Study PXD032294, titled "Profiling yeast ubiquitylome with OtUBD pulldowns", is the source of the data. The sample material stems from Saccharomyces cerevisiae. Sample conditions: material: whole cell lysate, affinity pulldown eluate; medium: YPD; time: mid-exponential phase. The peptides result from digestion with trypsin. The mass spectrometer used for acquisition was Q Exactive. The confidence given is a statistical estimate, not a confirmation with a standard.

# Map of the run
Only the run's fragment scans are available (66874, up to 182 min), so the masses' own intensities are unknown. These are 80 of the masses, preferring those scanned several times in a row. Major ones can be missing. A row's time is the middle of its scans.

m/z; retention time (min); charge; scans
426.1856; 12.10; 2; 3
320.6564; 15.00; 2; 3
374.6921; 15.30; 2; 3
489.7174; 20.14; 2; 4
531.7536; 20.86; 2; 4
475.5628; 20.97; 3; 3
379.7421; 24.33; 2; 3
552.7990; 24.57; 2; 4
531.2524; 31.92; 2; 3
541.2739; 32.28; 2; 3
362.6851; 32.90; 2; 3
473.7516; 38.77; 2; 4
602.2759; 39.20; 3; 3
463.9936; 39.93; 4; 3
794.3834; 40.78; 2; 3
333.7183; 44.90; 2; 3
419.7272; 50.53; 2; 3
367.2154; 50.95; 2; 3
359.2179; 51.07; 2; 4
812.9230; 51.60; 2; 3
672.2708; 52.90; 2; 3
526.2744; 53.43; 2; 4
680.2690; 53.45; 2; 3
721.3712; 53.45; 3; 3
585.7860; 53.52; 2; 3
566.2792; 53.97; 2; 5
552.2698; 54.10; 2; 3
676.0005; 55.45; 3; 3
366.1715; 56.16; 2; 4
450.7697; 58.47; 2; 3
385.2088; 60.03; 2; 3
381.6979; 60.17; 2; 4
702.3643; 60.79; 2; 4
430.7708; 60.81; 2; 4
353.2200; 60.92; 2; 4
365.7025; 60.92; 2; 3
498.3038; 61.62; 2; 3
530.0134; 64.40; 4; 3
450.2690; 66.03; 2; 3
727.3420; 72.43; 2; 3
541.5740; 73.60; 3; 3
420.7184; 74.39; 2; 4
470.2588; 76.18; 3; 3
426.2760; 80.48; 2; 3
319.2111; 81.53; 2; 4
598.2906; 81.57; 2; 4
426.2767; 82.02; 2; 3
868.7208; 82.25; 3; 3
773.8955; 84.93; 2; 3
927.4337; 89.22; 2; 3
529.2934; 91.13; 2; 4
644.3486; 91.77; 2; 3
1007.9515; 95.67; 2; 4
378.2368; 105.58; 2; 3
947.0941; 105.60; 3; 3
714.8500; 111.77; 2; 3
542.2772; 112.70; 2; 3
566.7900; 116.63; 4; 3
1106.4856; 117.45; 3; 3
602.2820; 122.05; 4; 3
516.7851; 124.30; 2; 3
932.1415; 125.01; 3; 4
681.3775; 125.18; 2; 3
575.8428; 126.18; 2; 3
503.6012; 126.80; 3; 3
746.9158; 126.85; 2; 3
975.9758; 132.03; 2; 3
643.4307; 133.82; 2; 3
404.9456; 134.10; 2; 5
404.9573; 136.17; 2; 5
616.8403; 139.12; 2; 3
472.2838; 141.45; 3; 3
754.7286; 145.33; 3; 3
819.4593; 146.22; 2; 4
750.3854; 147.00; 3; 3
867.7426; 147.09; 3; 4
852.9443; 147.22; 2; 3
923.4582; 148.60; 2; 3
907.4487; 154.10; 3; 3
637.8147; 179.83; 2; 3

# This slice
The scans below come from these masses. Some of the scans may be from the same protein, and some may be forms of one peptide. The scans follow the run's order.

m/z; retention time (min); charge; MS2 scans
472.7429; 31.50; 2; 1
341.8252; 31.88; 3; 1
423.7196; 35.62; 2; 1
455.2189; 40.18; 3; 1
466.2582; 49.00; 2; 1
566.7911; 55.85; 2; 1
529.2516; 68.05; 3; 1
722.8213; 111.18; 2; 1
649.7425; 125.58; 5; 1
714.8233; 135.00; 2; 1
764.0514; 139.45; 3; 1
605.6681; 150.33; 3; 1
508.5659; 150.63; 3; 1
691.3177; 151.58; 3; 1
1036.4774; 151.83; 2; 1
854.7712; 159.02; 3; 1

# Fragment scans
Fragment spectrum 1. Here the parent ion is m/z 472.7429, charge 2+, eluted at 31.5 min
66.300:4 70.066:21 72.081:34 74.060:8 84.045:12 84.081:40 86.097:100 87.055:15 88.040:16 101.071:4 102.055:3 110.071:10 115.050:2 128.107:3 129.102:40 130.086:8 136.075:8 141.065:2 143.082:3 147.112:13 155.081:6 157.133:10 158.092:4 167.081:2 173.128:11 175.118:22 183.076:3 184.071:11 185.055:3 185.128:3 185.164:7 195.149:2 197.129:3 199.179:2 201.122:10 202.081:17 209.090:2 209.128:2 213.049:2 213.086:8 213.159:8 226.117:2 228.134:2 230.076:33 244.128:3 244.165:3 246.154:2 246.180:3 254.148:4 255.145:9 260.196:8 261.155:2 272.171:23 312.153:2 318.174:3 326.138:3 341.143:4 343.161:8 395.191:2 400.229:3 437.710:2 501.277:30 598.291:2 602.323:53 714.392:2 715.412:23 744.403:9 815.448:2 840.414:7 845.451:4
Fragment matches: y1 (175.118), y2 (272.171), y3 (400.229), y4 (501.277), y5 (602.323), y6 (715.412), b2 (230.076), b3 (343.161), y1-17 (158.092), y2-17 (255.145), b2-17 (213.049), a1 (87.055), a2 (202.081), internal QP (226.117), imm. P (70.066), imm. T (74.060), imm. Q-17 (84.045), imm. L/I (86.097), imm. D (88.040), imm. Q (101.071)
Suggested sequence: NDLTTQPR
Estimated probability: 99%

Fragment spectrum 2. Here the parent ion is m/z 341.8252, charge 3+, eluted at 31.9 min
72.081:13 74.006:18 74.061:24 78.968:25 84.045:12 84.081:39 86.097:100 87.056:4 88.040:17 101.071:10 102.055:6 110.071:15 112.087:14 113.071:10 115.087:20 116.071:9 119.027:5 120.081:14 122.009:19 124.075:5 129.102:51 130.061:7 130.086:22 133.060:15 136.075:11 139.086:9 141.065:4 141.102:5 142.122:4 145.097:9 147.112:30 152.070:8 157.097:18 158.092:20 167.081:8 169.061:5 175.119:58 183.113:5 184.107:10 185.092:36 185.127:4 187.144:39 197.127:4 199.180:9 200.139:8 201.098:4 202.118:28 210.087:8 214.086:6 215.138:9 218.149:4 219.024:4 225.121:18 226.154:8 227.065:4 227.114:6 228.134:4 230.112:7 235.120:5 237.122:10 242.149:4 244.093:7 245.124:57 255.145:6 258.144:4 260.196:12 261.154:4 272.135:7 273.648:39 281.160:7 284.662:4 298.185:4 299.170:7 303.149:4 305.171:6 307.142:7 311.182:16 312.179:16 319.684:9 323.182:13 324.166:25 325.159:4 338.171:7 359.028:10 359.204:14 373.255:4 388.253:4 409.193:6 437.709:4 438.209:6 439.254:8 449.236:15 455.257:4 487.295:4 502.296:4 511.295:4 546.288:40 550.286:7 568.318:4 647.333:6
Fragment matches: y1 (175.119), y2 (312.179), y3 (449.236), y3^2 (225.121), y4 (546.288), y4^2 (273.648), y5 (647.333), y1-17 (158.092), a1 (122.009), imm. T (74.061), imm. L/I (86.097), imm. N (87.056), imm. H (110.071), imm. R-17 (112.087)
Suggested sequence: C[+45.9877]NLTPHHR
Estimated probability: 98%

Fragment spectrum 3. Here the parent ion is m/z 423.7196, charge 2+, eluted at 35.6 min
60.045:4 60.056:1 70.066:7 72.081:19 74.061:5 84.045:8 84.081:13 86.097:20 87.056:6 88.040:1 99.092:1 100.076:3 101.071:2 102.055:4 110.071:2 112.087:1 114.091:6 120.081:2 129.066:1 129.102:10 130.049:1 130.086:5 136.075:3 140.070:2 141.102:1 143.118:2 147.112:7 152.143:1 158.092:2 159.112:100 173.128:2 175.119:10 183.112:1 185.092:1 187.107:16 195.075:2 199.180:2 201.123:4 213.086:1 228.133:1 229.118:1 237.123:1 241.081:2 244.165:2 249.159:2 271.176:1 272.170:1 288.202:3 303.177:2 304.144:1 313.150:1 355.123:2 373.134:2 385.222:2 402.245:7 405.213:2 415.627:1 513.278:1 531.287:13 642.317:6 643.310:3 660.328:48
Fragment matches: y1 (175.119), y2 (288.202), y3 (402.245), y4 (531.287), y5 (660.328), b2 (187.107), y1-17 (158.092), y2-17 (271.176), y3-17 (385.222), y4-18 (513.278), y5-18 (642.317), a1 (60.045), a2 (159.112), internal VE-28 (201.123), internal NL (228.133), internal VE (229.118), internal EEN-18 (355.123), internal EEN (373.134), imm. V (72.081), imm. E-18 (84.045), imm. L/I (86.097), imm. N (87.056), imm. E (102.055), imm. R-17 (112.087)
Suggested sequence: SVEENLR
Estimated probability: 99%

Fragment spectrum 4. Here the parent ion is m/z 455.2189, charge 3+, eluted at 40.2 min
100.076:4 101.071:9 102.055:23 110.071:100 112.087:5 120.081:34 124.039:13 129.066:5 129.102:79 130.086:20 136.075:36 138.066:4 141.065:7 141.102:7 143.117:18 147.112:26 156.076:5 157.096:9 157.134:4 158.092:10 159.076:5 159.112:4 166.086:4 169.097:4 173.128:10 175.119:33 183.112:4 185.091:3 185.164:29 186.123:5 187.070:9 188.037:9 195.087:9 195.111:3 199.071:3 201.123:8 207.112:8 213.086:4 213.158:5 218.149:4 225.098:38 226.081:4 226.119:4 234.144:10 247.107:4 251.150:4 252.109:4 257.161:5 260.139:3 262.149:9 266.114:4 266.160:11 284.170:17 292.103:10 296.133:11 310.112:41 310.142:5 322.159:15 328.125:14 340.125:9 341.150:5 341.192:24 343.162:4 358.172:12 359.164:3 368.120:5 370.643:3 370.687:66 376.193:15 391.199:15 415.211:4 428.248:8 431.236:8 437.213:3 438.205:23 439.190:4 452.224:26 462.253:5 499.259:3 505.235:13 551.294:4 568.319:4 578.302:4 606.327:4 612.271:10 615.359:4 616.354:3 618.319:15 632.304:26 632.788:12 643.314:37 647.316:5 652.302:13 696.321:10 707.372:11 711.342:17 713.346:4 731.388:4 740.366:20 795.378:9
Fragment matches: y1 (175.119), y2 (262.149), y3 (376.193), y4 (505.235), y5 (652.302), b4 (499.259), b6 (711.342), y1-17 (158.092), y3-17 (359.164), b5-18 (578.302), a2 (186.123), imm. E (102.055), imm. R-17 (112.087), imm. F (120.081)
Suggested sequence: VNREPDFENSR as its M+1 isotope
Estimated probability: 90%

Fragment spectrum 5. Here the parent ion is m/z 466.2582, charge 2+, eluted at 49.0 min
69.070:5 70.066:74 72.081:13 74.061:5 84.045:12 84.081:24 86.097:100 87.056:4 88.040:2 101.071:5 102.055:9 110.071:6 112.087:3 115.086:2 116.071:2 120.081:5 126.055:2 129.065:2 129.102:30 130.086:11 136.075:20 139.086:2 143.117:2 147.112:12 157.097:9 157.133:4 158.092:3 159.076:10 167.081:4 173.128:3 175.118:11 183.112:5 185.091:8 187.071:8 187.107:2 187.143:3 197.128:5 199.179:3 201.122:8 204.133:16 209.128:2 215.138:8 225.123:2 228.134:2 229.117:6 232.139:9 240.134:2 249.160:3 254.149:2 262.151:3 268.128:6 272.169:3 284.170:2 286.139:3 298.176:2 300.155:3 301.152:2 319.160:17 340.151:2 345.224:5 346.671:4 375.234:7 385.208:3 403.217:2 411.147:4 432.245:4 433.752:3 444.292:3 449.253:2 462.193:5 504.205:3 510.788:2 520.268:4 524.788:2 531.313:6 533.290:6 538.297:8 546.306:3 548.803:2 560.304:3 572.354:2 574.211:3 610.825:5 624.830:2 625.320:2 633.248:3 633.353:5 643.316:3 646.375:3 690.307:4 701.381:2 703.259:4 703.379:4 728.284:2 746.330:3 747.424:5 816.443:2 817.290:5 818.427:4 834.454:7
Fragment matches: y1 (147.112), y2 (204.133), y3 (319.160), y4 (432.245), y5 (533.290), y6 (646.375), y7 (747.424), y8 (834.454), b2 (185.091), b3 (286.139), y1-18 (129.102), y1-17 (130.086), y2-17 (187.107), y3-18 (301.152), y8-18 (816.443), b2-18 (167.081), b3-18 (268.128), a2 (157.097), internal TL-28 (187.143), internal TL-18 (197.128), internal IN[+0.9840]-28 (201.122), internal TL (215.138), internal IN[+0.9840] (229.117), internal STLT (403.217), imm. P (70.066), imm. T (74.061), imm. K-17 (84.081), imm. L/I (86.097)
Suggested sequence: PSTLTIN[+0.9840]GK
Estimated probability: 99%

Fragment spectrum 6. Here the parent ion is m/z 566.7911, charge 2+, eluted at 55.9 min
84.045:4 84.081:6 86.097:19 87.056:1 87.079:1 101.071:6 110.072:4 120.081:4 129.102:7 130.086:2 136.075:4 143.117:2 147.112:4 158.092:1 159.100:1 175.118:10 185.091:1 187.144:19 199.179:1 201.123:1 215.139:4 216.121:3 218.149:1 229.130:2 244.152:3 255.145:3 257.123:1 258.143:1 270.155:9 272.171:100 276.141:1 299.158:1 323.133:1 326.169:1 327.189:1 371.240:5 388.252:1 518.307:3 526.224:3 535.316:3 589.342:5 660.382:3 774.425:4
Fragment matches: y1 (175.118), y3 (371.240), y4 (518.307), y5 (589.342), y6 (660.382), y7 (774.425), y1-17 (158.092), b5-18 (526.224), imm. E-18 (84.045), imm. N (87.056), imm. Q (101.071), imm. F (120.081)
Suggested sequence: ETQNAAFPVR
Estimated probability: 85%

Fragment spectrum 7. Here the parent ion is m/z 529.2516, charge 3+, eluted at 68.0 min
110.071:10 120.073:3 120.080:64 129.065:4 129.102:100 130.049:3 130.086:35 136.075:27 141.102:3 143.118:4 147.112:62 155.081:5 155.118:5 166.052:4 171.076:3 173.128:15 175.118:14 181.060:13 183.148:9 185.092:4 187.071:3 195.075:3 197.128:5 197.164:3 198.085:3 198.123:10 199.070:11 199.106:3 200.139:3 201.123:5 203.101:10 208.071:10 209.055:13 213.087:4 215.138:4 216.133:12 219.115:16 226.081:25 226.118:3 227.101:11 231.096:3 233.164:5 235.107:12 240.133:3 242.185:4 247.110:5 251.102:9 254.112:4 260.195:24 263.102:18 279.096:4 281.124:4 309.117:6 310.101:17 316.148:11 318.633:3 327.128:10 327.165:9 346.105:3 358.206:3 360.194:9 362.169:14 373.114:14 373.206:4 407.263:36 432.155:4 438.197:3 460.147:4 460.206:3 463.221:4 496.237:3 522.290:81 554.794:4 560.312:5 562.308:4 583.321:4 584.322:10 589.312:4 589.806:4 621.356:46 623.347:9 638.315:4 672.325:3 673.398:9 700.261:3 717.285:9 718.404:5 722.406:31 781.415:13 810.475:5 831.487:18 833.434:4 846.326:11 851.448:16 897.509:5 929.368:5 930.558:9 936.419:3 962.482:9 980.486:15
Fragment matches: y1 (147.112), y2 (260.195), y3 (407.263), y4 (522.290), y5 (621.356), y6 (722.406), y7 (851.448), y8 (980.486), y9^2 (554.794), y1-18 (129.102), y1-17 (130.086), y2-18 (242.185), y7-18 (833.434), y8-18 (962.482), y10-18^2 (589.312), b2-18 (226.081), b3-64 (327.128), b3-18 (373.114), b4-18 (460.147), b6-18 (717.285), b7-18 (846.326), internal TV-28 (173.128), internal SK-18 (198.123), internal TV (201.123), internal ET-28 (203.101), internal ET-18 (213.087), internal SK (216.133), internal ET (231.096), internal DF-28 (235.107), internal DF (263.102), internal TVD (316.148), internal VDF (362.169), imm. F (120.080)
Suggested sequence: ENM[+15.9949]SKEETVDFIK
Estimated probability: 99%

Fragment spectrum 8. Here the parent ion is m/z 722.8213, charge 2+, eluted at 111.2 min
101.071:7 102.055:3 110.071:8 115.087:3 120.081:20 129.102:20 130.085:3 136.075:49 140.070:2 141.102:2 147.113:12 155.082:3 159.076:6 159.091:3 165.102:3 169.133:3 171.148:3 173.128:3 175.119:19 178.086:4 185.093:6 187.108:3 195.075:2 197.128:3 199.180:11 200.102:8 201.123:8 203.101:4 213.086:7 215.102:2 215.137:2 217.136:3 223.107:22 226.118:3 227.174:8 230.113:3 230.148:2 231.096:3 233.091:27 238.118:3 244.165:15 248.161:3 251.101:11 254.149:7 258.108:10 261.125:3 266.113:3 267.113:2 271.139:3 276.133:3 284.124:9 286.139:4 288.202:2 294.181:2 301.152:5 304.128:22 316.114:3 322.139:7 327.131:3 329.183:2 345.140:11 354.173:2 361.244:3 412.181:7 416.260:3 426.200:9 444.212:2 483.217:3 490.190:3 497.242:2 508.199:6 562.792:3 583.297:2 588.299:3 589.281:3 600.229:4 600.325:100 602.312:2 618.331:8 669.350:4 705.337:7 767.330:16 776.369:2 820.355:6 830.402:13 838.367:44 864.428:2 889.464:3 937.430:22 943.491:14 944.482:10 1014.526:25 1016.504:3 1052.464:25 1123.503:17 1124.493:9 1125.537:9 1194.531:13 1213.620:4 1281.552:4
Fragment matches: y1 (175.119), y2 (288.202), y4 (416.260), y5 (618.331), y6 (767.330), y7 (838.367), y8 (937.430), y9 (1052.464), y10 (1123.503), y11 (1194.531), y12 (1281.552), b2 (251.101), b3 (322.139), b5 (508.199), b2-18 (233.091), b3-18 (304.128), b5-18 (490.190), a2 (223.107), internal SAA (230.113), internal AAD (258.108), internal ADV (286.139), internal SAAD (345.140), imm. Y (136.075), imm. W (159.091)
Suggested sequence: YSAADVAC[+45.9877]W[+15.9949]GALR
Estimated probability: 90%

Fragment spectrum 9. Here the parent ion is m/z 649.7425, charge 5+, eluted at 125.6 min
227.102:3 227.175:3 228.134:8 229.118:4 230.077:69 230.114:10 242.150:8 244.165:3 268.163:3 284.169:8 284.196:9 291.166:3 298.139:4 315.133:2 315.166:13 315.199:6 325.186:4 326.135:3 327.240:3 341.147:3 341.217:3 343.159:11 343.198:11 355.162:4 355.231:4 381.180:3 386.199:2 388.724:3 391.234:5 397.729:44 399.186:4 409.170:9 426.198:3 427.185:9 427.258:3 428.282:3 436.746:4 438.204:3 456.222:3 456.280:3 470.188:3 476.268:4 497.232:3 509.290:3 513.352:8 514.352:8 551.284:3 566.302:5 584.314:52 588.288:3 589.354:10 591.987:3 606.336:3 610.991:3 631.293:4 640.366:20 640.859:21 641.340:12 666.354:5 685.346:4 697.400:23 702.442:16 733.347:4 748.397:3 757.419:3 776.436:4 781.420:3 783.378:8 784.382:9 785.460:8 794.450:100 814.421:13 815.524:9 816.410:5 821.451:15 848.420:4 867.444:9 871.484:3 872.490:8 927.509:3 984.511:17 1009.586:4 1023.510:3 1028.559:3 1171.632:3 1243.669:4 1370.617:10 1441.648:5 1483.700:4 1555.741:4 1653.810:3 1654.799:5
Fragment matches: y2 (284.169), y6 (584.314), y7 (697.400), y8 (794.450), y8^2 (397.729), y11 (1171.632), y23^3 (816.410), b2 (230.077), b3 (343.159), b7 (685.346), y5-18 (509.290), y6-18 (566.302), y8-18 (776.436), y8-18^2 (388.724), b3-17 (326.135), b4-18 (426.198), b4-17 (427.185), b5-18 (497.232), b8-17 (781.420), a3 (315.166), internal II (227.175), internal NL (228.134), internal EV (229.118), internal TAG (230.114), internal AGI (242.150), internal PLG (268.163), internal GII (284.196), internal PLGG (325.186), internal IVAG (341.217), internal LTAG (343.198), internal AGII (355.231)
Suggested sequence: DNLTAGIIVAGYDDKNKGEVYTIPLGGSVHK
Estimated probability: 90%

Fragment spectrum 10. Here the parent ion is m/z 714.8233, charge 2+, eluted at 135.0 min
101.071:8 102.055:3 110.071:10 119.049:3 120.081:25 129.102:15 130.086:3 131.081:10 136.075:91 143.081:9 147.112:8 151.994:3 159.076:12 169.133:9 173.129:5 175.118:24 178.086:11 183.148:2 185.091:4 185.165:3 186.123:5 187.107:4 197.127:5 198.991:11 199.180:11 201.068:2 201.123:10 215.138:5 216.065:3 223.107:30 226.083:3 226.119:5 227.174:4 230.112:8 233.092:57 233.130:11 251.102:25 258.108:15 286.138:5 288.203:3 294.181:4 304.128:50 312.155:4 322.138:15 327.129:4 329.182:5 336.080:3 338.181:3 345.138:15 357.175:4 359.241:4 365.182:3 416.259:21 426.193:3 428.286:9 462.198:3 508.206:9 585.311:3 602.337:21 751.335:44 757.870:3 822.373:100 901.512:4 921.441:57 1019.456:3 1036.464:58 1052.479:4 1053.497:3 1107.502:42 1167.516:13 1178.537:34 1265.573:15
Compared with scan 8, this peptide measures about 16.00 Da lighter. Shared peaks include that scan's b2, b3, b5, y1, y2 and y4. Shifted by that mass: that scan's y5 to 602.337, y6 to 751.335, y7 to 822.373, y8 to 921.441, y9 to 1036.464.
Fragment matches: y1 (175.118), y2 (288.203), y3 (359.241), y4 (416.259), y5 (602.337), y6 (751.335), y7 (822.373), y8 (921.441), y9 (1036.464), y10 (1107.502), y11 (1178.537), y12 (1265.573), b2 (251.102), b3 (322.138), b5 (508.206), y5-17 (585.311), b2-18 (233.092), b3-18 (304.128), a2 (223.107), internal SA-28 (131.081), internal AA (143.081), internal SA (159.076), internal SAA (230.112), internal AAD (258.108), internal ADV (286.138), internal C[+45.9877]W (336.080), internal SAAD (345.138), internal AADV (357.175), imm. Y (136.075)
Suggested sequence: YSAADVAC[+45.9877]WGALR
Estimated probability: 99%

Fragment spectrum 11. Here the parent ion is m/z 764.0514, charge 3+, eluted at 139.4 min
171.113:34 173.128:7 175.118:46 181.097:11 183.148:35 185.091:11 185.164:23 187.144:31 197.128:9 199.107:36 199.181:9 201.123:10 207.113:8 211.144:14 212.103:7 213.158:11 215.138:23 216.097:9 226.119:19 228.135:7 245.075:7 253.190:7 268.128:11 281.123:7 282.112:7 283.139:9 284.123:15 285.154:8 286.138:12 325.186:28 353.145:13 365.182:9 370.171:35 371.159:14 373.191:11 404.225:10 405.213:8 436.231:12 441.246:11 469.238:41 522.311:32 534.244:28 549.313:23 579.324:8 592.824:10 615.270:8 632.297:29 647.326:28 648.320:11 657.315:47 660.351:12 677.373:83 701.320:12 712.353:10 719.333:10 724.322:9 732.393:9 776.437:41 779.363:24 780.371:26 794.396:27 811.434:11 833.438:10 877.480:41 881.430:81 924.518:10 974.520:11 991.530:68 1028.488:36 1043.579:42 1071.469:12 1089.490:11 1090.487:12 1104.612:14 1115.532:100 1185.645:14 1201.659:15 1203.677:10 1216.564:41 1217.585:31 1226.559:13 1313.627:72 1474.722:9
Fragment matches: y1 (175.118), y3 (436.231), y4 (549.313), y5 (677.373), y6 (776.437), y7 (877.480), y8 (991.530), y9 (1104.612), y10 (1201.659), b2 (185.091), b4 (370.171), b5 (469.238), b6 (632.297), b7 (719.333), b11 (1089.490), y5-17 (660.351), y10-17^2 (592.824), b3-18 (281.123), b4-17 (353.145), b6-17 (615.270), b7-18 (701.320), b11-18 (1071.469), a5 (441.246), internal PNA (283.139), internal PGE (284.123), internal NAV (285.154), internal PLN (325.186), b11 iso1 (1090.487)
Suggested sequence: SPNAVYSPGESPLNTVQLFNR
Estimated probability: 99%

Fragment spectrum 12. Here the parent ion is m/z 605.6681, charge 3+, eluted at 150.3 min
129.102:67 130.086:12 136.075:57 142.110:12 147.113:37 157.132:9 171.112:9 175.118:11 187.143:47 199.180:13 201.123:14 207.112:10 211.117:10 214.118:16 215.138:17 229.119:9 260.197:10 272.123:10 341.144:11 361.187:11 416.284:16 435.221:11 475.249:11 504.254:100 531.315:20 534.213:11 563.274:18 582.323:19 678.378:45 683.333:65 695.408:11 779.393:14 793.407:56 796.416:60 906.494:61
Fragment matches: y1 (147.113), y2 (260.197), y4 (416.284), y5 (531.315), y6 (678.378), y7 (793.407), y8 (906.494), b6 (683.333), b7 (796.416), y1-18 (129.102), y1-17 (130.086), b7-17 (779.393), internal LD-28 (201.123), internal LD (229.119), internal N[+0.9840]GV (272.123), internal PEN (341.144)
Suggested sequence: DVKPENILLDFN[+0.9840]GVIK
Estimated probability: 99%

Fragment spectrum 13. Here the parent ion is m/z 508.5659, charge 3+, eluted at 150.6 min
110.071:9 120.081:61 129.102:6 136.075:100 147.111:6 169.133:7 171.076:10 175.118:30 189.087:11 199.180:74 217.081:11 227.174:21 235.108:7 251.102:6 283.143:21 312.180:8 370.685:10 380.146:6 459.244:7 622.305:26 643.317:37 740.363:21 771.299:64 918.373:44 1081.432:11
Fragment matches: y1 (175.118), y2 (312.180), y3 (459.244), y4 (622.305), y5 (771.299), y6 (918.373), y7 (1081.432), b2 (227.174), a2 (199.180), internal TD-28 (189.087), internal TD (217.081), imm. H (110.071), imm. F (120.081), imm. Y (136.075)
Suggested sequence: LITDYFC[+45.9877]YFHR
Estimated probability: 99%

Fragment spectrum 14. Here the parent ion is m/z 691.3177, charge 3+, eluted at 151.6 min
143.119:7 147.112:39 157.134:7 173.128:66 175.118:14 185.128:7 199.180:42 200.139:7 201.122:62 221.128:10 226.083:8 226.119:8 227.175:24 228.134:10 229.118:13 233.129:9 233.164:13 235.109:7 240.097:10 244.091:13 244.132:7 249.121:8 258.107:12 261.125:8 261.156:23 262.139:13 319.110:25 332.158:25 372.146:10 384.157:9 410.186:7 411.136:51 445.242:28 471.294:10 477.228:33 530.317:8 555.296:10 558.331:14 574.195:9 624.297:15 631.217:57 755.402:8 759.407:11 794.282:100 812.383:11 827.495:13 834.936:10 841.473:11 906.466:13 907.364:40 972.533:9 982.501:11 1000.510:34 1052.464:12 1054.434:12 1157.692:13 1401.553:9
Fragment matches: y1 (147.112), y2 (262.139), y3 (411.136), y4 (574.195), y5 (631.217), y6 (794.282), y7 (907.364), y8 (1054.434), b4 (445.242), b5 (558.331), y2-18 (244.132), b8-18 (755.402), b11-18 (1000.510), internal PYA (332.158)
Suggested sequence: LPYAIAGSGSTFIYGYC[+45.9877]DK
Estimated probability: 90%

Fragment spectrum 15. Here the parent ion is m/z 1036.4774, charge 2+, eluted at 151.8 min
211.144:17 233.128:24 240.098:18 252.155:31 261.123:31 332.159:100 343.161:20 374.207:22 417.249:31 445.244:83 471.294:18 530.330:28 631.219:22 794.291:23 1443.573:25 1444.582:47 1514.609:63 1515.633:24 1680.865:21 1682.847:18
Same neutral mass as scan 14, in a different charge state and at about the same time. The peaks in common include scan 14's b4, y5 and y6.
Fragment matches: y5 (631.219), y6 (794.291), y13 (1443.573), y14 (1514.609), b2 (211.144), b3 (374.207), b4 (445.244), a4 (417.249), internal PYA (332.159)
Suggested sequence: LPYAIAGSGSTFIYGYC[+45.9877]DK
Estimated probability: 90%

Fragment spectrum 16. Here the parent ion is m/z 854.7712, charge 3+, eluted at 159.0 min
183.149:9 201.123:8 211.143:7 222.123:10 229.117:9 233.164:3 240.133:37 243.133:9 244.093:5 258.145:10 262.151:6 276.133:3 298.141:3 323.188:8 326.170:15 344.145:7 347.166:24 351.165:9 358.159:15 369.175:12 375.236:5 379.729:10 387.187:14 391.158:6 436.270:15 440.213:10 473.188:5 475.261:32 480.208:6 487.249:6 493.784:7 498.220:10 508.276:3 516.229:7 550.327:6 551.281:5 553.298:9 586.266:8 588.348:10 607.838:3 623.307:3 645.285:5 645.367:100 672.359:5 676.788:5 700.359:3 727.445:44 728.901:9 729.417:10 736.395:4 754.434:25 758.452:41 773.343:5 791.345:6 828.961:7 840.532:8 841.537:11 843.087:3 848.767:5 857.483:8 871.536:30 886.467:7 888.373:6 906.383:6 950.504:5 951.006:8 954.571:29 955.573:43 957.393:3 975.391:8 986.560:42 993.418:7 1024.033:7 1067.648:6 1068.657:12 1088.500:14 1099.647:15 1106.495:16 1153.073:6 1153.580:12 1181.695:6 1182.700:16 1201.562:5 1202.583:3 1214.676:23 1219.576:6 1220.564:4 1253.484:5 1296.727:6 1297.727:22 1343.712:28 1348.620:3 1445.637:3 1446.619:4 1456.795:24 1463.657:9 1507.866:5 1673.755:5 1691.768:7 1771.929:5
Fragment matches: y3 (347.166), y4 (475.261), y5 (588.348), y6 (645.367), y6^2 (323.188), y7 (758.452), y7^2 (379.729), y8 (871.536), y8^2 (436.270), y9 (986.560), y9^2 (493.784), y10 (1099.647), y10^2 (550.327), y11 (1214.676), y11^2 (607.838), y12 (1343.712), y12^2 (672.359), y13 (1456.795), y13^2 (728.901), y15^2 (828.961), y16 (1771.929), y16^2 (886.467), y17^2 (950.504), y18^2 (1024.033), y20^2 (1153.073), b2 (258.145), b3 (387.187), b4 (516.229), b6 (791.345), b7 (906.383), b8 (993.418), b9 (1106.495), b10 (1219.576), b11 (1348.620), b12 (1463.657), b14 (1691.768), b2-18 (240.133), b3-18 (369.175), b4-18 (498.220), b5-18 (645.285), b6-18 (773.343), b7-18 (888.373), b8-18 (975.391), b9-18 (1088.500), b10-18 (1201.562), b12-18 (1445.637), b12-17 (1446.619), b14-18 (1673.755), parent-18^3 (848.767), internal SI (201.123), internal DL (229.117), internal LE (243.133), internal QD (244.093), internal FQ (276.133), internal DLD (344.145), internal LED (358.159), internal FQD (391.158), internal EDLD (473.188), y17^2 iso1 (951.006), y20^2 iso1 (1153.580)
Suggested sequence: EKEEFQDSILEDLDLLGIKGDR
Estimated probability: 99%

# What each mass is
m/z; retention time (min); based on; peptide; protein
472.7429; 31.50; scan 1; NDLTTQPR; SSK2
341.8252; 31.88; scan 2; C[+45.9877]NLTPHHR; GUS1
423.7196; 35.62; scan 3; SVEENLR; GUS1
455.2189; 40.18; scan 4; VNREPDFENSR as its M+1 isotope; SSK2
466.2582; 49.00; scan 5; PSTLTIN[+0.9840]GK; GUS1
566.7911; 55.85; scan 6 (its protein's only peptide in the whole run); ETQNAAFPVR; SRX1 (rests on one peptide)
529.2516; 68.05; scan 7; ENM[+15.9949]SKEETVDFIK; PRE3
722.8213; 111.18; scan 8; YSAADVAC[+45.9877]W[+15.9949]GALR; GUS1
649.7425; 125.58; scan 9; DNLTAGIIVAGYDDKNKGEVYTIPLGGSVHK; PRE3
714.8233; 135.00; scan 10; YSAADVAC[+45.9877]WGALR; GUS1
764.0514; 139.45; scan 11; SPNAVYSPGESPLNTVQLFNR; SSK2
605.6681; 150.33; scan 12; DVKPENILLDFN[+0.9840]GVIK; SSK2
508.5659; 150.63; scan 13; LITDYFC[+45.9877]YFHR; LAM6
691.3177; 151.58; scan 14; LPYAIAGSGSTFIYGYC[+45.9877]DK; PRE3
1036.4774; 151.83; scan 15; LPYAIAGSGSTFIYGYC[+45.9877]DK; PRE3
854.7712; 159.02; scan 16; EKEEFQDSILEDLDLLGIKGDR; GUS1

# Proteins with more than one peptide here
- Scans 1, 4, 11 and 12: 4 peptides of MAP kinase kinase kinase SSK2 (SSK2, P53599). These scans cover residues 68-88, 922-929, 936-946 and 1390-1405 of its 1579 residues.
- Scans 2, 3, 5, 8, 10 and 16: 5 peptides of Glutamate--tRNA ligase, cytoplasmic (GUS1, P46655). These scans cover residues 2-10, 117-129, 248-269, 319-325 and 364-371 of its 708 residues.
- Scans 7, 9, 14 and 15: 3 peptides of Proteasome subunit beta type-1 (PRE3, P38624). These scans cover residues 110-159 and 163-175 of its 215 residues.